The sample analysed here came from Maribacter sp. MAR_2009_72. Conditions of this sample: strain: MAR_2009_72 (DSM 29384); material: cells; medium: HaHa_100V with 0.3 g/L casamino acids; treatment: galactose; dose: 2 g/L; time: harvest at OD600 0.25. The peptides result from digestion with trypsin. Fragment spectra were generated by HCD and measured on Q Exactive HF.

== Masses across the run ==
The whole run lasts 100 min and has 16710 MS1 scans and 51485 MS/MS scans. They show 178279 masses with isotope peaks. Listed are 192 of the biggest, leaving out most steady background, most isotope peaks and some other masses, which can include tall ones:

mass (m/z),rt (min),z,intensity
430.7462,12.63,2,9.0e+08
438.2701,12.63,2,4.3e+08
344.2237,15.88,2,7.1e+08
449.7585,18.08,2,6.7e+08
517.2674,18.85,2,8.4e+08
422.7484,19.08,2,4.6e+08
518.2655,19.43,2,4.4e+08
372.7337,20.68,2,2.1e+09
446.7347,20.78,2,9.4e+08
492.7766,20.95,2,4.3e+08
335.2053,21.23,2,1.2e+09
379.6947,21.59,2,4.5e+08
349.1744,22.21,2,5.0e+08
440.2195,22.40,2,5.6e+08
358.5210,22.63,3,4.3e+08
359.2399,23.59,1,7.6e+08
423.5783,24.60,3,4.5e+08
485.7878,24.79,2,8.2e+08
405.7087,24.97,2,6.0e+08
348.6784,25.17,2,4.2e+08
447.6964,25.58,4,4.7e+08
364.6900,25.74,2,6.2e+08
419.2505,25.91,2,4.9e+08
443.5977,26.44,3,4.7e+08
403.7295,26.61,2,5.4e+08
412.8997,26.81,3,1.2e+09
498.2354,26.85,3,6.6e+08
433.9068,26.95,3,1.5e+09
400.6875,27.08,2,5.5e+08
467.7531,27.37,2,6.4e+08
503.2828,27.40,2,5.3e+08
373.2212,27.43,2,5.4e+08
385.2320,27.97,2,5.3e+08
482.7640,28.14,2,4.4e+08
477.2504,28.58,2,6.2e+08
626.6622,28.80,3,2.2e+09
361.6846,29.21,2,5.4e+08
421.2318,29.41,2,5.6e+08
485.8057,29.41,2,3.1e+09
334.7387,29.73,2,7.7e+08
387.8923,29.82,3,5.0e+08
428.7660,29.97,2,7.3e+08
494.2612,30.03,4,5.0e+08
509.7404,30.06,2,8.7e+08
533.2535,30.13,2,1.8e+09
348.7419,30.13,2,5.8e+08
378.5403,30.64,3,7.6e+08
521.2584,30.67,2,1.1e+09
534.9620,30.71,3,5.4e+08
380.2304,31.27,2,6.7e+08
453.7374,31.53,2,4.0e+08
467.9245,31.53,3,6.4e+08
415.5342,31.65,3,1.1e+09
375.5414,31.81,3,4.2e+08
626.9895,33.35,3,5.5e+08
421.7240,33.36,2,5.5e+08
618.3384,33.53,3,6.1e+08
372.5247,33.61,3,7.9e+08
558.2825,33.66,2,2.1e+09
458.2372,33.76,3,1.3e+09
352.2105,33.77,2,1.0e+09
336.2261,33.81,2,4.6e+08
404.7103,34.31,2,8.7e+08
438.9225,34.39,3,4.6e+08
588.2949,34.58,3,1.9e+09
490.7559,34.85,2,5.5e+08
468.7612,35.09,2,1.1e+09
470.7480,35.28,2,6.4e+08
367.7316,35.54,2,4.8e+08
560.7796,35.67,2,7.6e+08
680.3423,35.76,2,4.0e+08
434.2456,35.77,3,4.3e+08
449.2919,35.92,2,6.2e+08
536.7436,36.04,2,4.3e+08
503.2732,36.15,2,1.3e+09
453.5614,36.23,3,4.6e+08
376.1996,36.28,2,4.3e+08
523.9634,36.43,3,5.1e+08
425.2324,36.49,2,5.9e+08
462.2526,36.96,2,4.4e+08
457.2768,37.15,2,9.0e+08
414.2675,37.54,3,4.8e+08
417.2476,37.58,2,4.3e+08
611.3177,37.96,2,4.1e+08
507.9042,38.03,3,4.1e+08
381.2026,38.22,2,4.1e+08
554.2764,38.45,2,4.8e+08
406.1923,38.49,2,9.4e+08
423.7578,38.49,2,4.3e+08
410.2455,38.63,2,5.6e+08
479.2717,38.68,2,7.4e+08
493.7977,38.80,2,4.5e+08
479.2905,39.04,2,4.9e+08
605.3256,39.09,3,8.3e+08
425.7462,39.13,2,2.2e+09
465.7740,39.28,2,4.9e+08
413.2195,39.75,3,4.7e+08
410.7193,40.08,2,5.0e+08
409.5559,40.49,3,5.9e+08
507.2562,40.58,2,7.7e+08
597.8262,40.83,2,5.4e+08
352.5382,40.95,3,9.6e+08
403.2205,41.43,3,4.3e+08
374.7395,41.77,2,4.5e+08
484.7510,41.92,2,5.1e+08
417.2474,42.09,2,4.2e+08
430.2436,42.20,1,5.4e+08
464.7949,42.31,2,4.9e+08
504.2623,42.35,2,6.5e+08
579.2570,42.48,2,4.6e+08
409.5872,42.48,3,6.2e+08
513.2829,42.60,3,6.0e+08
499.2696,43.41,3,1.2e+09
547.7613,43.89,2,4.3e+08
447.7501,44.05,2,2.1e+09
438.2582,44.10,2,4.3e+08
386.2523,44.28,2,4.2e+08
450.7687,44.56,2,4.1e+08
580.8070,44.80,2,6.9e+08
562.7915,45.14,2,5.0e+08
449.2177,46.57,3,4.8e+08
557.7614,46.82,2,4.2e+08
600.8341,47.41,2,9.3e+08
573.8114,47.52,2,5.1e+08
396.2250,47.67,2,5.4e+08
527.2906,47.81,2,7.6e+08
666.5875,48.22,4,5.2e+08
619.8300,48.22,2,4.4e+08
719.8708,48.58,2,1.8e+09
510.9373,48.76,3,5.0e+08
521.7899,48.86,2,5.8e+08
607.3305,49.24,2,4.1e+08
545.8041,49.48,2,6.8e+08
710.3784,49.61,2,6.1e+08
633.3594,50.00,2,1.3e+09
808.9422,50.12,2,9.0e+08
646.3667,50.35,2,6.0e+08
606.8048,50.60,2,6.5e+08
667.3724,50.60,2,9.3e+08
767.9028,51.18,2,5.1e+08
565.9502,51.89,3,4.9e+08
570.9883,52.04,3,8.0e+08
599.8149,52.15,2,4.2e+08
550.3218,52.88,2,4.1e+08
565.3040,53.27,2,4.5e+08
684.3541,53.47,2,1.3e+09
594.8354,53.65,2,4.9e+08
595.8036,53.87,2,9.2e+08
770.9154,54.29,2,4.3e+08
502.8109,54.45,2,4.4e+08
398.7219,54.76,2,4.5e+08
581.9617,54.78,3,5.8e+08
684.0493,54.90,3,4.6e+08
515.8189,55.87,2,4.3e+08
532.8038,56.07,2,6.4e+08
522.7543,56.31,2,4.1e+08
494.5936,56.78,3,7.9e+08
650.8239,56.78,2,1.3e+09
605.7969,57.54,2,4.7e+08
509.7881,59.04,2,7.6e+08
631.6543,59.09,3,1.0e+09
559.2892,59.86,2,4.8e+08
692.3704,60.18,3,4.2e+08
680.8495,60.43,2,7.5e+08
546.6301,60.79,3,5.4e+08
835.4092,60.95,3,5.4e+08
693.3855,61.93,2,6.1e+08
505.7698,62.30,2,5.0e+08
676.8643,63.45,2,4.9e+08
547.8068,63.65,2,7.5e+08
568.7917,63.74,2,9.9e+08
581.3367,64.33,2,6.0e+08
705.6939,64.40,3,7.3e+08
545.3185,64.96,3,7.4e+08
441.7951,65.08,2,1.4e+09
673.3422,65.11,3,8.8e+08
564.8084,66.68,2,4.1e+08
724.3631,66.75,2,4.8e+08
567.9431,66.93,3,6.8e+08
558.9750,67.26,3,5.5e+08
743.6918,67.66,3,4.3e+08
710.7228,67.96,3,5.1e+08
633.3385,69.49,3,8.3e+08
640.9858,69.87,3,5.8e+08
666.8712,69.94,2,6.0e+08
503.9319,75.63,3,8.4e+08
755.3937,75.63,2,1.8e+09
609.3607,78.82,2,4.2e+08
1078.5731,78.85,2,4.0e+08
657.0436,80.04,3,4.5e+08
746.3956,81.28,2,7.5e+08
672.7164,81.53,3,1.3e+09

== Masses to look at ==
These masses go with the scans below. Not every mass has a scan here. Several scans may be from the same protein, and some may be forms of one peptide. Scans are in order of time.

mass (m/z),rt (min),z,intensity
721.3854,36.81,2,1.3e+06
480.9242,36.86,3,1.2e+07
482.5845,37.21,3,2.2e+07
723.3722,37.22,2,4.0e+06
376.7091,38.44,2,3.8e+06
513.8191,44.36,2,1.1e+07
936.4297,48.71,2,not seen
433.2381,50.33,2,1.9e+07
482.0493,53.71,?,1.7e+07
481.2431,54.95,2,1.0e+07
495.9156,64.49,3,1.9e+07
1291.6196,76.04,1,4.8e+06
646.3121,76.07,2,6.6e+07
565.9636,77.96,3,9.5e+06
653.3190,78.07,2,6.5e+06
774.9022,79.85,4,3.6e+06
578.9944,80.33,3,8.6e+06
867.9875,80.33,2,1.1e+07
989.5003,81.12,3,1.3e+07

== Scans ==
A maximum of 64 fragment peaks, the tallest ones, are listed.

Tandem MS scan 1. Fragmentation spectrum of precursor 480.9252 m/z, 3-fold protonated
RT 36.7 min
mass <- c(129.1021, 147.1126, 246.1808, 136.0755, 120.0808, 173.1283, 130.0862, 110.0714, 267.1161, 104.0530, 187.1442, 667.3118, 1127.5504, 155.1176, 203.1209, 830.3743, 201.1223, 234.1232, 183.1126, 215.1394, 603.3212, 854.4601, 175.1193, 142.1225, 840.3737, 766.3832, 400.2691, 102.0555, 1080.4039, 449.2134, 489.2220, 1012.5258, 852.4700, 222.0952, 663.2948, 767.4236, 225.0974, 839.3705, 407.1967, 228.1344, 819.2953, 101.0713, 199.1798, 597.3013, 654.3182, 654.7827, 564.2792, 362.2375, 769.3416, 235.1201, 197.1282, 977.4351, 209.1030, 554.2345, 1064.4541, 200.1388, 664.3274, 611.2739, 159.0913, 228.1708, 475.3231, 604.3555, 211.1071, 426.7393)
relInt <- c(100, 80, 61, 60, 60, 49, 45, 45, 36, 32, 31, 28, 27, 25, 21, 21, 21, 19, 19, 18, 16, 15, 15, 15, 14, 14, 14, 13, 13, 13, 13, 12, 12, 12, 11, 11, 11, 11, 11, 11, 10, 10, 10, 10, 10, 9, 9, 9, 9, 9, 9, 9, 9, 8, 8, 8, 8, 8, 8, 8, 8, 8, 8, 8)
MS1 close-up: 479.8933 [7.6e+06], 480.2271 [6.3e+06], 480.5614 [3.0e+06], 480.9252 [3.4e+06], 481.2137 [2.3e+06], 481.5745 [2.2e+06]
Matched peaks: 102.0555 (immonium E) | 129.1021 (y1-18) | 130.0862 (y1-17) | 136.0755 (immonium Y) | 147.1126 (y1) | 187.1442 (a2) | 197.1282 (b2-18) | 215.1394 (b2) | 362.2375 (y3) | 475.3231 (y4) | 564.2792 (y10(2+)) | 604.3555 (y5) | 664.3274 (y12(2+)) | 767.4236 (y6) | 854.4601 (y7) | 1012.5258 (y9) | 1127.5504 (y10)
Proposed peptide: ITVDGTSYELSKK (confident, 99%)

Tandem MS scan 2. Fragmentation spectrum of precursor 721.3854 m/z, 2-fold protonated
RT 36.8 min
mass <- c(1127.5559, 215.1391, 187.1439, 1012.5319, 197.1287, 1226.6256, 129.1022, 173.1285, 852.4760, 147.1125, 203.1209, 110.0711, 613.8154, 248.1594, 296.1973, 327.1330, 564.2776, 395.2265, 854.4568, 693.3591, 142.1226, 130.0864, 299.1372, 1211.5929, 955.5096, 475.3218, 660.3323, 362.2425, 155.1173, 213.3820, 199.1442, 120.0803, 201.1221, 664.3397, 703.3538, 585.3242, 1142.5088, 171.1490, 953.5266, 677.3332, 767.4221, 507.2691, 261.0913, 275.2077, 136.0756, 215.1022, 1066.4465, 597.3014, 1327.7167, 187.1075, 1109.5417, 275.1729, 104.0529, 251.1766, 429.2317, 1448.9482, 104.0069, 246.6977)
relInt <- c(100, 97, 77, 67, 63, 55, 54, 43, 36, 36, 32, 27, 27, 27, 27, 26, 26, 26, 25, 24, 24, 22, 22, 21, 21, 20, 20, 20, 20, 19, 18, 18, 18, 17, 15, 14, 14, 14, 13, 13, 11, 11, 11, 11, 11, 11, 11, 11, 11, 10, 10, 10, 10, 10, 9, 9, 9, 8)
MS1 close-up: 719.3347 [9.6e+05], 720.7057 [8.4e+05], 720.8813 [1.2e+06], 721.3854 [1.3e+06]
Matched peaks: 129.1022 (y1-18) | 130.0864 (y1-17) | 136.0756 (immonium Y) | 147.1125 (y1) | 173.1285 (internal TV-28) | 187.1075 (internal VD-28) | 187.1439 (a2) | 197.1287 (b2-18) | 201.1221 (internal TV) | 215.1022 (internal VD) | 215.1391 (b2) | 275.2077 (y2) | 296.1973 (b3-18) | 362.2425 (y3) | 429.2317 (b4) | 475.3218 (y4) | 564.2776 (y10(2+)) | 613.8154 (y11(2+)) | 664.3397 (y12(2+)) | 767.4221 (y6) | 854.4568 (y7) | 955.5096 (y8) | 1012.5319 (y9) | 1109.5417 (y10-18) | 1127.5559 (y10) | 1226.6256 (y11)
Proposed peptide: ITVDGTSYELSKK isolated at M+1 (confident, 99%)

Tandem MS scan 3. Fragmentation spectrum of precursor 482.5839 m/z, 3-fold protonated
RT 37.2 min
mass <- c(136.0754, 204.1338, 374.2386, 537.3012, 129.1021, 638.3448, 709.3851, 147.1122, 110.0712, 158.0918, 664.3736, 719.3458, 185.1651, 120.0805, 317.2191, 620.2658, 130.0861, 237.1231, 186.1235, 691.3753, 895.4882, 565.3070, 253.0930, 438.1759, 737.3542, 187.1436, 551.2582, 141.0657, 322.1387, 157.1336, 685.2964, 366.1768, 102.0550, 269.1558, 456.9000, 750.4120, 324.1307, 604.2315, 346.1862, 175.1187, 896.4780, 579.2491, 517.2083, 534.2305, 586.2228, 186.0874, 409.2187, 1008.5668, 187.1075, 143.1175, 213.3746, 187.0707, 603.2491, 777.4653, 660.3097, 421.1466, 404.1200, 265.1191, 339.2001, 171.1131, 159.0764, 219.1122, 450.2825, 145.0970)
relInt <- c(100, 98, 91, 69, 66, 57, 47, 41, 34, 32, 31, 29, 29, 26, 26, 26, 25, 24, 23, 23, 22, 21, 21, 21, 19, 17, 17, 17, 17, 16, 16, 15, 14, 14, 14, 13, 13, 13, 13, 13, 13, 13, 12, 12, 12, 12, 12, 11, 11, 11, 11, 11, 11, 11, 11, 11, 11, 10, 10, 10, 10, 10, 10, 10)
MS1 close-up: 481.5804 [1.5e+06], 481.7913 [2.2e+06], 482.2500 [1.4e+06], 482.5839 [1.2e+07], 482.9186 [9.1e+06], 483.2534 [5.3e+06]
Matched peaks: 110.0712 (immonium H) | 129.1021 (y1-18) | 130.0861 (y1-17) | 136.0754 (immonium Y) | 143.1175 (internal VA-28) | 147.1122 (y1) | 158.0918 (a2) | 159.0764 (internal AD-28) | 171.1131 (internal VA) | 186.0874 (b2) | 186.1235 (y2-18) | 187.0707 (internal AD) | 187.1075 (y2-17) | 204.1338 (y2) | 237.1231 (internal TY-28) | 253.0930 (internal DH) | 265.1191 (internal TY) | 269.1558 (y5(2+)) | 317.2191 (y3) | 322.1387 (internal TYG) | 324.1307 (internal ADH) | 346.1862 (y7-18(2+)) | 366.1768 (internal DHI) | 374.2386 (y4) | 421.1466 (b4-17) | 438.1759 (b4) | 534.2305 (b5-17) | 537.3012 (y5) | 551.2582 (b5) | 638.3448 (y6) | 691.3753 (y7-18) | 709.3851 (y7) | 719.3458 (b7-18) | 737.3542 (b7) | 895.4882 (y9) | 1008.5668 (y10)
Proposed peptide: NADHISVATYGIGK (confident, 99%)
Protein: Esterase (SAMN05192540_0877, A0A1H4KCN6, Maribacter dokdonensis)

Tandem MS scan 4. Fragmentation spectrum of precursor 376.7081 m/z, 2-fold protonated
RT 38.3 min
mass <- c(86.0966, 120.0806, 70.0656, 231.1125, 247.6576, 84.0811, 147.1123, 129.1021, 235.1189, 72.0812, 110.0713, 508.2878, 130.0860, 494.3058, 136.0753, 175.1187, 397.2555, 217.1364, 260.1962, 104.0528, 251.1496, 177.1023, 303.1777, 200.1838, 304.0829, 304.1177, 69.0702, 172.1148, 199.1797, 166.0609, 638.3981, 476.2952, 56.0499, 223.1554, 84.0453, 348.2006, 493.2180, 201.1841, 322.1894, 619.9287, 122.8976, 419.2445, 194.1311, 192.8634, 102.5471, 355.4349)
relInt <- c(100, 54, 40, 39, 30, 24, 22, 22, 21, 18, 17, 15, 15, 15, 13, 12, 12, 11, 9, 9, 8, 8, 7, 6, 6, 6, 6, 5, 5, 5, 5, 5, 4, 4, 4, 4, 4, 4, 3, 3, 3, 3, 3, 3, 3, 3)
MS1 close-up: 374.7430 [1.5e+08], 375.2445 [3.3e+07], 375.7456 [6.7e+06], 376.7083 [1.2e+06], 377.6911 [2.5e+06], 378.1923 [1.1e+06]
Matched peaks: none made
Proposed peptide: no reliable match

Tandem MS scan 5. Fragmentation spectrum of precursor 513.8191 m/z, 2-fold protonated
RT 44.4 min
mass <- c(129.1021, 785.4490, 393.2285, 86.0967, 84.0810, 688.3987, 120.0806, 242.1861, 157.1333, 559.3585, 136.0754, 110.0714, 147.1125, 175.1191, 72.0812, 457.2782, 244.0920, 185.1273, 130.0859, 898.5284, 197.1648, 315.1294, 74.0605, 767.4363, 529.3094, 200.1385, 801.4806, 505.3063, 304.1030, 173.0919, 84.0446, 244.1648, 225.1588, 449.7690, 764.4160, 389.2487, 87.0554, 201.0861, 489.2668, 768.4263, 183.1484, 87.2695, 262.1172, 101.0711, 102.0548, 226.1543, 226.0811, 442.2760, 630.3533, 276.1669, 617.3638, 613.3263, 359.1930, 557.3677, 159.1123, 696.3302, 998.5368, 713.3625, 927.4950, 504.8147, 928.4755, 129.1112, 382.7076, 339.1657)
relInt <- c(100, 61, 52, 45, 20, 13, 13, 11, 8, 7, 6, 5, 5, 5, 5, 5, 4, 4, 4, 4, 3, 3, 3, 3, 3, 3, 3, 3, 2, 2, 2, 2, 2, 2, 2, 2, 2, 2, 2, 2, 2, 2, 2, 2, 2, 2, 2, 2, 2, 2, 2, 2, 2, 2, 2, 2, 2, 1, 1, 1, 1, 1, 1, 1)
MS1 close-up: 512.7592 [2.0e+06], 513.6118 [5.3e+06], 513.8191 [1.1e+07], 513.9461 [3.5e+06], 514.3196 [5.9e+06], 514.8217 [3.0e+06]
Matched peaks: none made
Proposed peptide: no reliable match

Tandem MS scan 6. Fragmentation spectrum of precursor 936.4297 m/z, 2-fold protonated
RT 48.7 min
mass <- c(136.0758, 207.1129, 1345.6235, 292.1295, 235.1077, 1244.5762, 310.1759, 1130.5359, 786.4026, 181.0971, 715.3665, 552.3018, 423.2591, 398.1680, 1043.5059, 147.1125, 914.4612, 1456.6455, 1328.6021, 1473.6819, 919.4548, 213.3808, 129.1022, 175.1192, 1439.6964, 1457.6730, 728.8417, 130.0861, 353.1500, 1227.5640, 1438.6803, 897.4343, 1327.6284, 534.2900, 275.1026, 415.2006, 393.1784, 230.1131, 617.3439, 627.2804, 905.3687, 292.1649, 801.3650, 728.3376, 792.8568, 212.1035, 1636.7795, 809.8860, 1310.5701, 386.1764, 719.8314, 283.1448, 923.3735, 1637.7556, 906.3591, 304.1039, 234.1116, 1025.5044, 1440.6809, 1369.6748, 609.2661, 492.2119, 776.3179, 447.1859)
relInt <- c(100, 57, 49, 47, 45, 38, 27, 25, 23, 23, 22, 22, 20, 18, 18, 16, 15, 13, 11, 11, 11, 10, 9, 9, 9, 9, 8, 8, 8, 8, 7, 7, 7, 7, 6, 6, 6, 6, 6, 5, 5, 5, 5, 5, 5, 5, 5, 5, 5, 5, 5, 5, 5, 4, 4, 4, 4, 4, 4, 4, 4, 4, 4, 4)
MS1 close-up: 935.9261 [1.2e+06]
Matched peaks: 129.1022 (y1-18) | 130.0861 (y1-17) | 136.0758 (immonium Y) | 147.1125 (y1) | 207.1129 (a2) | 212.1035 (internal QT-18) | 230.1131 (internal QT) | 235.1077 (b2) | 292.1295 (internal YQ) | 292.1649 (y2-18) | 310.1759 (y2) | 393.1784 (internal YQT) | 398.1680 (b3) | 423.2591 (y3) | 492.2119 (internal EQAY) | 534.2900 (y4-18) | 552.3018 (y4) | 609.2661 (b5-18) | 627.2804 (b5) | 715.3665 (y5) | 728.3376 (y12-18(2+)) | 728.8417 (y12-18(2+)+i) | 786.4026 (y6) | 897.4343 (y7-17) | 914.4612 (y7) | 1043.5059 (y8) | 1130.5359 (y9) | 1227.5640 (y10-17) | 1244.5762 (y10) | 1327.6284 (y11-18) | 1328.6021 (y11-17) | 1345.6235 (y11) | 1456.6455 (y12-17) | 1473.6819 (y12)
Proposed peptide: SFYQTNSEQAYELYK isolated at M+1 (confident, 99%)
Protein: 23S rRNA (Uracil1939-C5)-methyltransferase (SAMN05192545_2080, A0ABY0UJW7, Maribacter dokdonensis)

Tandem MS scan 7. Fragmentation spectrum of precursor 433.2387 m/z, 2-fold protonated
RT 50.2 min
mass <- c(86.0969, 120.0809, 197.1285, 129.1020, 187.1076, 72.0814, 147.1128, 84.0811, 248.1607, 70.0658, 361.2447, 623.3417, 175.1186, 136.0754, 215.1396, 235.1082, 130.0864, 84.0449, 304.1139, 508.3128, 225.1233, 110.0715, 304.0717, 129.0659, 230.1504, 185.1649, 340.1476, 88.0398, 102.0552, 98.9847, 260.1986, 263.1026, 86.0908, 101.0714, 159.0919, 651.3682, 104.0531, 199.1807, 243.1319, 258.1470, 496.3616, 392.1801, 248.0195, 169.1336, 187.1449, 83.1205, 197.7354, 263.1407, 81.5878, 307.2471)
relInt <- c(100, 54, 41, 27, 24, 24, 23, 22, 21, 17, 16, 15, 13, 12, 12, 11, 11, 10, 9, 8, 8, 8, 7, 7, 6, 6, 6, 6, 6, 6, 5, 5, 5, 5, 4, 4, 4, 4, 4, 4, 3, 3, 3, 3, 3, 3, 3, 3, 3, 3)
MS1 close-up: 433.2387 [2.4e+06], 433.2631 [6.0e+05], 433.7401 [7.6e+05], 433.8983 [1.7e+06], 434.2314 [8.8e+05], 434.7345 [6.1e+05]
Matched peaks: 84.0449 (immonium E-18) | 84.0811 (immonium K-17) | 86.0969 (immonium L/I) | 88.0398 (immonium D) | 102.0552 (a1) | 120.0809 (immonium F) | 129.1020 (y1-18) | 130.0864 (y1-17) | 147.1128 (y1) | 215.1396 (a2) | 225.1233 (b2-18) | 230.1504 (y2-18) | 235.1082 (internal DF-28) | 243.1319 (b2) | 248.1607 (y2) | 263.1026 (internal DF) | 340.1476 (b3-18) | 361.2447 (y3) | 508.3128 (y4) | 623.3417 (y5)
Proposed peptide: EIDFLTK (probable, 95%)
Protein: Esterase (SAMN05192540_0877, A0A1H4KCN6, Maribacter dokdonensis)

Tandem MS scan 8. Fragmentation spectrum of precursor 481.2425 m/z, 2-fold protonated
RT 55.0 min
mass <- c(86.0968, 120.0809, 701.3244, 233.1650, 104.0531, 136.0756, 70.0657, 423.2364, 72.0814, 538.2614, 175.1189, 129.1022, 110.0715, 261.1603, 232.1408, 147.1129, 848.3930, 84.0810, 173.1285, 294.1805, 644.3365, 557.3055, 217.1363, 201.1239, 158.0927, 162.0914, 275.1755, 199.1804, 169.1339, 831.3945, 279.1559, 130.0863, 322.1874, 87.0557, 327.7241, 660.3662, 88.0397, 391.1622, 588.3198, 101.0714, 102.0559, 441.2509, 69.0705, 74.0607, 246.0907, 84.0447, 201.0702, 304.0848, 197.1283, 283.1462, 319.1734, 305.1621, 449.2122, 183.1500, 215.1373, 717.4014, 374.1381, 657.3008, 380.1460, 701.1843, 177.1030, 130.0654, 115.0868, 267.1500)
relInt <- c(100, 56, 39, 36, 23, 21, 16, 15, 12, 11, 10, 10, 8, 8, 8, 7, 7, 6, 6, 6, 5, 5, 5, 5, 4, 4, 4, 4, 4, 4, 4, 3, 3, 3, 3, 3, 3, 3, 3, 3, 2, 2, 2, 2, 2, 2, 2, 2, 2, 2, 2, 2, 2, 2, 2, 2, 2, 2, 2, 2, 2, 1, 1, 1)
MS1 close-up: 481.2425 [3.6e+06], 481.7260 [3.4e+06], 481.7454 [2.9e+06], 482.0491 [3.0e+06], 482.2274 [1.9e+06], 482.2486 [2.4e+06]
Matched peaks: 74.0607 (immonium T) | 86.0968 (immonium L/I) | 88.0397 (immonium D) | 120.0809 (immonium F) | 136.0756 (immonium Y) | 158.0927 (y1-17) | 175.1189 (y1) | 233.1650 (a2) | 261.1603 (b2) | 305.1621 (y2-17) | 322.1874 (y2) | 380.1460 (internal YDT) | 423.2364 (y3) | 538.2614 (y4) | 701.3244 (y5) | 848.3930 (y6)
Proposed peptide: LFYDTFR (confident, 99%)

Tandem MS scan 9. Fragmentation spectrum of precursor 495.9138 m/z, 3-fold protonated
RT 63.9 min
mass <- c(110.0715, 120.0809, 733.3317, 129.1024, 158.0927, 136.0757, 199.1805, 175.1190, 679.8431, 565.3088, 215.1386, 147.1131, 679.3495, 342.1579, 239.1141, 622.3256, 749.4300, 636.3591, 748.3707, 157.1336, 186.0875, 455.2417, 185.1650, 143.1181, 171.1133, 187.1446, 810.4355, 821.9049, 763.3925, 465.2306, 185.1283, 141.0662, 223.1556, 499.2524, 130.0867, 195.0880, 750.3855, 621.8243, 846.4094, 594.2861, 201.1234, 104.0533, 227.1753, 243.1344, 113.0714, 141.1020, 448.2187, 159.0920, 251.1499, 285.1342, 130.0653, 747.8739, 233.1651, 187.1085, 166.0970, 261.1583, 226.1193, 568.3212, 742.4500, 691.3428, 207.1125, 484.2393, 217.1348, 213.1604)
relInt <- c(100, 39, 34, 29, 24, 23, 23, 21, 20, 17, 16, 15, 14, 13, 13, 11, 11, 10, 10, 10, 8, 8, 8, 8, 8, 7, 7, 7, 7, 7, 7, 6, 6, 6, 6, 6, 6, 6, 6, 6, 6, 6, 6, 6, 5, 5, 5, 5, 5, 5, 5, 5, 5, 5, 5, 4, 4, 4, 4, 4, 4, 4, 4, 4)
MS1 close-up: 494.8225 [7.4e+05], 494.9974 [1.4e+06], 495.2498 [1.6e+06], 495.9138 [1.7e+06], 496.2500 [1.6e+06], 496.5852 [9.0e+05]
Matched peaks: 104.0533 (immonium M) | 110.0715 (immonium H) | 120.0809 (immonium F) | 129.1024 (y1-18) | 130.0867 (y1-17) | 147.1131 (y1) | 158.0927 (a2) | 159.0920 (immonium W) | 186.0875 (b2) | 342.1579 (internal GFH) | 448.2187 (y3) | 455.2417 (internal LGFH) | 594.2861 (y10(2+)) | 733.3317 (y6) | 846.4094 (y7)
Proposed peptide: NALGFHIPGMWDK (confident, 98%)
Protein: 23S rRNA (Uracil1939-C5)-methyltransferase (SAMN05192545_2080, A0ABY0UJW7, Maribacter dokdonensis)

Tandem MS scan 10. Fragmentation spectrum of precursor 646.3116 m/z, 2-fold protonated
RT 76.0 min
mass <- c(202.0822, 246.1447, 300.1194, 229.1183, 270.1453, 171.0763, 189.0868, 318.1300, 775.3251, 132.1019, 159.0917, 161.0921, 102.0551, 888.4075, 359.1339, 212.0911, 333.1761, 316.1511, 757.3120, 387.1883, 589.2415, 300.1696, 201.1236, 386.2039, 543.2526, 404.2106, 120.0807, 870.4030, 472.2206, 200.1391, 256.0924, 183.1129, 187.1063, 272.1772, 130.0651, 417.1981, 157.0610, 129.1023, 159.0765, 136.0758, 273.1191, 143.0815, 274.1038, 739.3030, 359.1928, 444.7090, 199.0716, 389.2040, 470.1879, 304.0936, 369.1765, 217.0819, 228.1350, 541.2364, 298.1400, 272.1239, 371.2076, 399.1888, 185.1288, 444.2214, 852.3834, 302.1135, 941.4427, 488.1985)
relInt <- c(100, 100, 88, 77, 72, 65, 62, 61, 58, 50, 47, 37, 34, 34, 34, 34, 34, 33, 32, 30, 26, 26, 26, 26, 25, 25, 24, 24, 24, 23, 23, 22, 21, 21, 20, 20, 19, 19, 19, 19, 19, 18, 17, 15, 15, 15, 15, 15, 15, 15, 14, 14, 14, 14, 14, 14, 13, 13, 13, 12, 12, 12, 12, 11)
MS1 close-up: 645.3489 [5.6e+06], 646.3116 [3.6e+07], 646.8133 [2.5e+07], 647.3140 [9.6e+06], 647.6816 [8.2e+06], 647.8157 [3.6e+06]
Matched peaks: 102.0551 (immonium E) | 132.1019 (y1) | 159.0765 (internal AS) | 159.0917 (immonium W) | 161.0921 (a2) | 171.0763 (b2-18) | 185.1288 (internal LA) | 189.0868 (b2) | 199.0716 (internal SE-18) | 202.0822 (internal SN) | 217.0819 (internal SE) | 228.1350 (y2-18) | 229.1183 (y2-17) | 246.1447 (y2) | 272.1239 (internal VGD) | 272.1772 (internal WL-28) | 273.1191 (internal ASN) | 300.1194 (b3-18) | 300.1696 (internal WL) | 302.1135 (internal DW) | 316.1511 (y3-17) | 318.1300 (b3) | 333.1761 (y3) | 359.1339 (internal GDW) | 371.2076 (internal WLA) | 386.2039 (y4-18) | 387.1883 (y4-17) | 389.2040 (a4) | 399.1888 (b4-18) | 404.2106 (y4) | 417.1981 (b4) | 472.2206 (internal GDWL) | 589.2415 (b6) | 757.3120 (b7-18) | 775.3251 (b7) | 870.4030 (b8-18) | 888.4075 (b8) | 941.4427 (b9-18)
Proposed peptide: TSEVGDWLASNI (confident, 99%)

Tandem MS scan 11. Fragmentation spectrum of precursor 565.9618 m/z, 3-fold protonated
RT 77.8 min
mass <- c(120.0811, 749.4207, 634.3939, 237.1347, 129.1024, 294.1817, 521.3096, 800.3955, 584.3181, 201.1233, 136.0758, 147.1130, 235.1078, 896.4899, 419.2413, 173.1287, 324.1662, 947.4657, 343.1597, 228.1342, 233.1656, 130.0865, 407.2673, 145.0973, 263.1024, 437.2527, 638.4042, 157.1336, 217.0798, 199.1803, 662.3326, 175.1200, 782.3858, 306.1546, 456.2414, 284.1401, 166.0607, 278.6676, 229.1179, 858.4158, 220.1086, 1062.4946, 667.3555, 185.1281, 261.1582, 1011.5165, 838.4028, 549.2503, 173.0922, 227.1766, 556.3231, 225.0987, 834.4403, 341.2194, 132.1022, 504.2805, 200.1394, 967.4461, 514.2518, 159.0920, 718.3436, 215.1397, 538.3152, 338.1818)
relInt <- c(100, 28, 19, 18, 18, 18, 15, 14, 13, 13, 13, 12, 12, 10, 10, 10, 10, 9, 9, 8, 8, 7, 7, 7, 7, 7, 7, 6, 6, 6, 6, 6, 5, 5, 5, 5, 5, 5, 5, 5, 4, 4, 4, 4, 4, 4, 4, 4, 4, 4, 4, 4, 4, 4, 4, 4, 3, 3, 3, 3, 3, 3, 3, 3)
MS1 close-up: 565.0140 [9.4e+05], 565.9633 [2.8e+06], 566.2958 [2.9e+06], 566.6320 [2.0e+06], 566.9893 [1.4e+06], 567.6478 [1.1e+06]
Matched peaks: 120.0811 (immonium F) | 129.1024 (y1-18) | 130.0865 (y1-17) | 147.1130 (y1) | 173.1287 (internal SL-28) | 200.1394 (internal IN-28) | 201.1233 (internal SL) | 225.0987 (internal HS) | 228.1342 (internal IN) | 229.1179 (internal DI) | 235.1078 (internal DF-28) | 237.1347 (b2) | 261.1582 (y4(2+)) | 263.1024 (internal DF) | 294.1817 (y2) | 306.1546 (b3-18) | 324.1662 (b3) | 338.1818 (internal HSL) | 341.2194 (internal INL) | 343.1597 (internal DIN) | 407.2673 (y3) | 419.2413 (b4-18) | 437.2527 (b4) | 504.2805 (y4-17) | 521.3096 (y4) | 556.3231 (a5) | 584.3181 (b5) | 634.3939 (y5) | 667.3555 (b6-18) | 749.4207 (y6) | 782.3858 (b7-18) | 800.3955 (b7) | 896.4899 (y7) | 947.4657 (b8) | 1011.5165 (y8) | 1062.4946 (b9)
Proposed peptide: VHSLFTDFDINLFK (confident, 99%)

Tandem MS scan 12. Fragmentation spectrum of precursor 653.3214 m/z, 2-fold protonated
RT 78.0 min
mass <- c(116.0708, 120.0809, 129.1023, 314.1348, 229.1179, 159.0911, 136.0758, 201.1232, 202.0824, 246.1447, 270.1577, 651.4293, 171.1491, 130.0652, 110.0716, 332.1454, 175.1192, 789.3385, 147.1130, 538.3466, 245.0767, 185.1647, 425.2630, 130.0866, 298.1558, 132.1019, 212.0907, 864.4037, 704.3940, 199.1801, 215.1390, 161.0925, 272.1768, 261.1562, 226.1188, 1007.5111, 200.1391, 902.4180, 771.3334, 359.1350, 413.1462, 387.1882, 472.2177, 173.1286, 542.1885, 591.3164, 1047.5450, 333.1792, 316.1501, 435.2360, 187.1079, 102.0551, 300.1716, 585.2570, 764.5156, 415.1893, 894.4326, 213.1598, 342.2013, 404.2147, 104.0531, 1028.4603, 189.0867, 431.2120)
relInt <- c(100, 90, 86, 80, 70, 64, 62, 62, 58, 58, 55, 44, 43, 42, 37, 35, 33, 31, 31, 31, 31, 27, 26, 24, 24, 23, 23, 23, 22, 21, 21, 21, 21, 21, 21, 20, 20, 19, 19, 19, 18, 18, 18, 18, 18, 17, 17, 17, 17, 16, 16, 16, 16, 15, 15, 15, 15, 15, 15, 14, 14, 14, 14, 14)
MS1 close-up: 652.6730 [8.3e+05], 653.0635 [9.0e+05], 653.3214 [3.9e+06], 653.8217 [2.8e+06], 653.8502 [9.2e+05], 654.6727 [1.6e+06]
Relative to scan 10, the neutral mass is about 14.02 Da heavier. The peaks in common include that scan's b2, y1, y2, y3 and y4. Moved by the same mass: that scan's b3 to 332.1454, b4 to 431.2120, b7 to 789.3385, b8 to 902.4180.
Matched peaks: 132.1019 (y1) | 159.0911 (immonium W) | 161.0925 (a2) | 189.0867 (b2) | 229.1179 (y2-17) | 246.1447 (y2) | 314.1348 (b3-18) | 316.1501 (y3-17) | 332.1454 (b3) | 333.1792 (y3) | 359.1350 (internal GDW) | 387.1882 (y4-17) | 404.2147 (y4) | 431.2120 (b4) | 472.2177 (internal GDWL) | 585.2570 (b6-18) | 771.3334 (b7-18) | 789.3385 (b7) | 902.4180 (b8)
Proposed peptide: TSE(me)VGDWLASNI (probable, 90%)

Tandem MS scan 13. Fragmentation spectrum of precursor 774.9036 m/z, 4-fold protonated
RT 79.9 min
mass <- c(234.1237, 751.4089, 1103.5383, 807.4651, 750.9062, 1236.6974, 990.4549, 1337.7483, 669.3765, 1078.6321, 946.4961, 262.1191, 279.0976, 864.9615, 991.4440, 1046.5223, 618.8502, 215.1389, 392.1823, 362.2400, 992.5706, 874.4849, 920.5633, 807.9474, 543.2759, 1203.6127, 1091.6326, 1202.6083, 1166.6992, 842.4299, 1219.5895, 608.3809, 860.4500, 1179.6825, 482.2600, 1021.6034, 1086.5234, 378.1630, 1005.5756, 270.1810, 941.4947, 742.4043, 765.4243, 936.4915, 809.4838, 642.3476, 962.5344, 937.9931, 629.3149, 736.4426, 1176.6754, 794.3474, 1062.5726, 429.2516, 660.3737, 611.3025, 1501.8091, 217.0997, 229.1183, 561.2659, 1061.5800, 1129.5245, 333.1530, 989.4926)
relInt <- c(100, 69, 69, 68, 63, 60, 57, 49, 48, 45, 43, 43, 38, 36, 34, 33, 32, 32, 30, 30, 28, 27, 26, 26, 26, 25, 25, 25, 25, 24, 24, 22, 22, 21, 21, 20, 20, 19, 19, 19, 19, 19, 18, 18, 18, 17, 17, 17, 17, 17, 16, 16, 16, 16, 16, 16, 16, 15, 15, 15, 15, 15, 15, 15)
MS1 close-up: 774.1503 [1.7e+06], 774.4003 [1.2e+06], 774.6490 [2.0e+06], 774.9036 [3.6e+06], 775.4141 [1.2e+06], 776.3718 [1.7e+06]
Matched peaks: 215.1389 (internal TI) | 229.1183 (internal DL) | 234.1237 (a2) | 262.1191 (b2) | 279.0976 (internal YD) | 333.1530 (b3) | 362.2400 (y3) | 392.1823 (internal YDL) | 543.2759 (b10-18(2+)) | 561.2659 (b5) | 608.3809 (y5) | 618.8502 (y12(2+)) | 660.3737 (y13-18(2+)) | 669.3765 (y13(2+)) | 736.4426 (y6) | 742.4043 (y14-17(2+)) | 750.9062 (y14(2+)) | 751.4089 (y14(2+)+i) | 807.4651 (y7) | 864.9615 (y16(2+)) | 920.5633 (y8) | 937.9931 (y17-17(2+)) | 946.4961 (y17(2+)) | 990.4549 (b9) | 1021.6034 (y9) | 1078.6321 (y10) | 1086.5234 (b10-17) | 1103.5383 (b10) | 1179.6825 (y11) | 1202.6083 (b11) | 1203.6127 (b11+i) | 1236.6974 (y12) | 1337.7483 (y13)
Proposed peptide: NFADLKGDELVYDLYTGTGTIAQFVSKK isolated at M+3 (confident, 99%)
Protein: 23S rRNA (Uracil1939-C5)-methyltransferase (SAMN05192545_2080, A0ABY0UJW7, Maribacter dokdonensis)

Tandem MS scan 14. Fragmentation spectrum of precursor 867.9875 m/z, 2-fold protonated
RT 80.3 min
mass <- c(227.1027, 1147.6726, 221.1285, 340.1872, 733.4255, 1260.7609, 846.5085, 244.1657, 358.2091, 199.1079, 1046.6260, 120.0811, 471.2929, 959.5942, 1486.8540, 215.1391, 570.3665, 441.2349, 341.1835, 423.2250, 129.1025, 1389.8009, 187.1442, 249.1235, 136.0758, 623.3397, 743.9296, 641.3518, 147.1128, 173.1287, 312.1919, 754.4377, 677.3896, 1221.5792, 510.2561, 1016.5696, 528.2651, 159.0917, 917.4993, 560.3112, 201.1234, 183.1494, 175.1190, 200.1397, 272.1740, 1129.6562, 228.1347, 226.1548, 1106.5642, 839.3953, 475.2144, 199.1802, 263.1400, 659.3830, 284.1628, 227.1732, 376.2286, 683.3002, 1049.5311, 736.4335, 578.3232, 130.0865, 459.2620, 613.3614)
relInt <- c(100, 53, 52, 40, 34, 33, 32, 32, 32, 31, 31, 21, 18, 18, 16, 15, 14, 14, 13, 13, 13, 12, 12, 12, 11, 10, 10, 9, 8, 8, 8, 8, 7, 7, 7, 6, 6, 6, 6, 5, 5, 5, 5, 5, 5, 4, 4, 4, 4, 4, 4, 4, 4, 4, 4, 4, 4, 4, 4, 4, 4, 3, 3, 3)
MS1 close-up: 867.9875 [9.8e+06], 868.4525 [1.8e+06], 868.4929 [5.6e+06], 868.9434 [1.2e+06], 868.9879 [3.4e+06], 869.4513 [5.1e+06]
Matched peaks: 120.0811 (immonium F) | 129.1025 (y1-18) | 130.0865 (y1-17) | 136.0758 (immonium Y) | 147.1128 (y1) | 173.1287 (internal SL-28) | 187.1442 (internal IT-28) | 199.1079 (internal PE-28) | 200.1397 (internal IN-28) | 201.1234 (internal SL) | 215.1391 (internal IT) | 221.1285 (a2) | 226.1548 (y2-18) | 227.1027 (internal PE) | 228.1347 (internal IN) | 244.1657 (y2) | 249.1235 (b2) | 263.1400 (internal YV) | 340.1872 (internal PEI) | 341.1835 (y3-17) | 358.2091 (y3) | 441.2349 (internal PEIT) | 471.2929 (y4) | 475.2144 (b4) | 528.2651 (internal PEITS) | 570.3665 (y5) | 641.3518 (internal PEITSL) | 733.4255 (y6) | 743.9296 (y13(2+)) | 846.5085 (y7) | 959.5942 (y8) | 1046.6260 (y9) | 1129.6562 (y10-18) | 1147.6726 (y10) | 1260.7609 (y11) | 1389.8009 (y12) | 1486.8540 (y13)
Proposed peptide: TFPEITSLLYVINPK (confident, 99%)
Protein: 23S rRNA (Uracil1939-C5)-methyltransferase (SAMN05192545_2080, A0ABY0UJW7, Maribacter dokdonensis)

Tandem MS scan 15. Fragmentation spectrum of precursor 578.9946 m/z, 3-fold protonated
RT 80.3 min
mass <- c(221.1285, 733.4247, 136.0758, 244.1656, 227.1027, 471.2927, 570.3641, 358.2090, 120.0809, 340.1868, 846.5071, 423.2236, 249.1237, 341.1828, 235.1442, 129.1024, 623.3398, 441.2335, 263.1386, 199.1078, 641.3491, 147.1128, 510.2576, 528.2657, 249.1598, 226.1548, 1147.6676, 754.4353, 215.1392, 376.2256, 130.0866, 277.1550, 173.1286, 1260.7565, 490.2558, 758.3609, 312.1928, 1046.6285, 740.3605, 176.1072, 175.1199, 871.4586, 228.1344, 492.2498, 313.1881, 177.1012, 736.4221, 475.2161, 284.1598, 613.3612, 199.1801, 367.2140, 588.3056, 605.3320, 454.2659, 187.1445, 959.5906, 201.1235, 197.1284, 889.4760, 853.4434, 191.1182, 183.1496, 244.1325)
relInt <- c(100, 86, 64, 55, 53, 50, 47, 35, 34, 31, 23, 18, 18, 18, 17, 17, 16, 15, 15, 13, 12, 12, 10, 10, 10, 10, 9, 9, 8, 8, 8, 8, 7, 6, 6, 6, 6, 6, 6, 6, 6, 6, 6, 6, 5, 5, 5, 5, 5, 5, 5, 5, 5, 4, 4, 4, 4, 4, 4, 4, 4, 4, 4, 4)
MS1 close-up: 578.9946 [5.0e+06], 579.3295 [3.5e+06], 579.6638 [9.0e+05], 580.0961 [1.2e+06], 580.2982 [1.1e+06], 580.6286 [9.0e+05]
Same neutral mass as scan 14, at another charge and at about the same time. The peaks in common include that scan's y4, y5, y6, y7, y8, y9, y10 and y11.
Matched peaks: 120.0809 (immonium F) | 129.1024 (y1-18) | 130.0866 (y1-17) | 136.0758 (immonium Y) | 147.1128 (y1) | 173.1286 (internal SL-28) | 187.1445 (internal IT-28) | 197.1284 (internal IT-18) | 199.1078 (internal PE-28) | 201.1235 (internal SL) | 215.1392 (internal IT) | 221.1285 (a2) | 226.1548 (y2-18) | 227.1027 (internal PE) | 228.1344 (internal IN) | 235.1442 (internal YV-28) | 244.1656 (y2) | 249.1237 (b2) | 249.1598 (internal LY-28) | 263.1386 (internal YV) | 277.1550 (internal LY) | 340.1868 (internal PEI) | 341.1828 (y3-17) | 358.2090 (y3) | 367.2140 (y6(2+)) | 376.2256 (internal LYV) | 441.2335 (internal PEIT) | 454.2659 (y4-17) | 471.2927 (y4) | 475.2161 (b4) | 528.2657 (internal PEITS) | 570.3641 (y5) | 588.3056 (b5) | 641.3491 (internal PEITSL) | 733.4247 (y6) | 846.5071 (y7) | 871.4586 (b8-18) | 889.4760 (b8) | 959.5906 (y8) | 1046.6285 (y9) | 1147.6676 (y10) | 1260.7565 (y11)
Proposed peptide: TFPEITSLLYVINPK (confident, 99%)
Protein: 23S rRNA (Uracil1939-C5)-methyltransferase (SAMN05192545_2080, A0ABY0UJW7, Maribacter dokdonensis)

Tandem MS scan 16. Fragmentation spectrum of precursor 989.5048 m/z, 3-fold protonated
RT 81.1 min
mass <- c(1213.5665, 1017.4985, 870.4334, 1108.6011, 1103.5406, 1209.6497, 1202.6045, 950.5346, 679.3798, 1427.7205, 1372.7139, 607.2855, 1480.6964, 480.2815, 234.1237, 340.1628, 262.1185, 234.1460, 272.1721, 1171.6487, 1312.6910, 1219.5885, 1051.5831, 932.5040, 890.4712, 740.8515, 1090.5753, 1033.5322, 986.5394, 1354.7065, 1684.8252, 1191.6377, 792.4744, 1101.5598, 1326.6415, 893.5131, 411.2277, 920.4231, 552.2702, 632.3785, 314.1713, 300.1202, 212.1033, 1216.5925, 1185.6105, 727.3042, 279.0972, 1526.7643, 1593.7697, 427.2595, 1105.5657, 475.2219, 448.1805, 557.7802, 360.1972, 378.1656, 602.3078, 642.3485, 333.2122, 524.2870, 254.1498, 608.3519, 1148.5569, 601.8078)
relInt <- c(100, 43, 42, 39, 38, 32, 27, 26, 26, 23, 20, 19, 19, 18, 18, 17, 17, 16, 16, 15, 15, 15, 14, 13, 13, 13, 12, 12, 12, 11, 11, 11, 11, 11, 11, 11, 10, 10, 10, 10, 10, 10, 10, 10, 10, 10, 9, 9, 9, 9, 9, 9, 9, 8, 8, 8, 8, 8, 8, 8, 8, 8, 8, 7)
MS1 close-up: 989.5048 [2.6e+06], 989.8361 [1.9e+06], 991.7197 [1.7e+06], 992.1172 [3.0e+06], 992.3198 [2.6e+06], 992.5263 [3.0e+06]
Matched peaks: 234.1237 (a2) | 234.1460 (y2) | 262.1185 (b2) | 279.0972 (internal YD) | 333.2122 (y3) | 378.1656 (internal VYD) | 448.1805 (b4) | 480.2815 (y4) | 552.2702 (b10(2+)) | 601.8078 (b11(2+)) | 602.3078 (b11(2+)+i) | 679.3798 (y6) | 740.8515 (b13(2+)) | 792.4744 (y7) | 893.5131 (y8) | 950.5346 (y9) | 1051.5831 (y10) | 1090.5753 (y11-18) | 1101.5598 (y20-18(2+)) | 1103.5406 (b10) | 1108.6011 (y11) | 1191.6377 (y12-18) | 1202.6045 (b11) | 1209.6497 (y12) | 1354.7065 (y13-18) | 1372.7139 (y13) | 1480.6964 (b13) | 1593.7697 (b14)
Proposed peptide: NFADLKGDELVYDLYTGTGTIAQFVSK isolated at M+1 (confident, 99%)
Protein: 23S rRNA (Uracil1939-C5)-methyltransferase (SAMN05192545_2080, A0ABY0UJW7, Maribacter dokdonensis)

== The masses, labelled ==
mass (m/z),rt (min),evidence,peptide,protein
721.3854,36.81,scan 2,ITVDGTSYELSKK isolated at M+1,-
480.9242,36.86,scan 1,ITVDGTSYELSKK,-
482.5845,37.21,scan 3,NADHISVATYGIGK,Esterase (A0A1H4KCN6)
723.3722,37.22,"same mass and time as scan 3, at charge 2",NADHISVATYGIGK,Esterase (A0A1H4KCN6)
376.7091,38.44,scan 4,no label,-
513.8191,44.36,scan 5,no label,-
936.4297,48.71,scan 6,SFYQTNSEQAYELYK isolated at M+1,23S rRNA (Uracil1939-C5)-methyltransferase (A0ABY0UJW7)
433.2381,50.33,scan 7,EIDFLTK,Esterase (A0A1H4KCN6)
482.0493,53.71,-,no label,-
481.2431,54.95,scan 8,LFYDTFR,-
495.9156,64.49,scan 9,NALGFHIPGMWDK,23S rRNA (Uracil1939-C5)-methyltransferase (A0ABY0UJW7)
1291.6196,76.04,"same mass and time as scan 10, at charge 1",TSEVGDWLASNI,-
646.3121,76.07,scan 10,TSEVGDWLASNI,-
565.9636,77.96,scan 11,VHSLFTDFDINLFK,-
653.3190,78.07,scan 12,TSE(me)VGDWLASNI,-
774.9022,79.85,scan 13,NFADLKGDELVYDLYTGTGTIAQFVSKK isolated at M+3,23S rRNA (Uracil1939-C5)-methyltransferase (A0ABY0UJW7)
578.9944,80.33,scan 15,TFPEITSLLYVINPK,23S rRNA (Uracil1939-C5)-methyltransferase (A0ABY0UJW7)
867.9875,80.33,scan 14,TFPEITSLLYVINPK,23S rRNA (Uracil1939-C5)-methyltransferase (A0ABY0UJW7)
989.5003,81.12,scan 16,NFADLKGDELVYDLYTGTGTIAQFVSK isolated at M+1,23S rRNA (Uracil1939-C5)-methyltransferase (A0ABY0UJW7)

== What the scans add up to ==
- Scans 3 and 7: 2 peptides of Esterase (SAMN05192540_0877, A0A1H4KCN6, Maribacter dokdonensis). These scans cover residues 229-242 and 358-364 of its 380 residues.
- Scans 6, 9, 13, 14, 15 and 16: 5 peptides of 23S rRNA (Uracil1939-C5)-methyltransferase (SAMN05192545_2080, A0ABY0UJW7, Maribacter dokdonensis). These scans cover residues 159-171, 250-264, 298-312 and 316-343 of its 470 residues.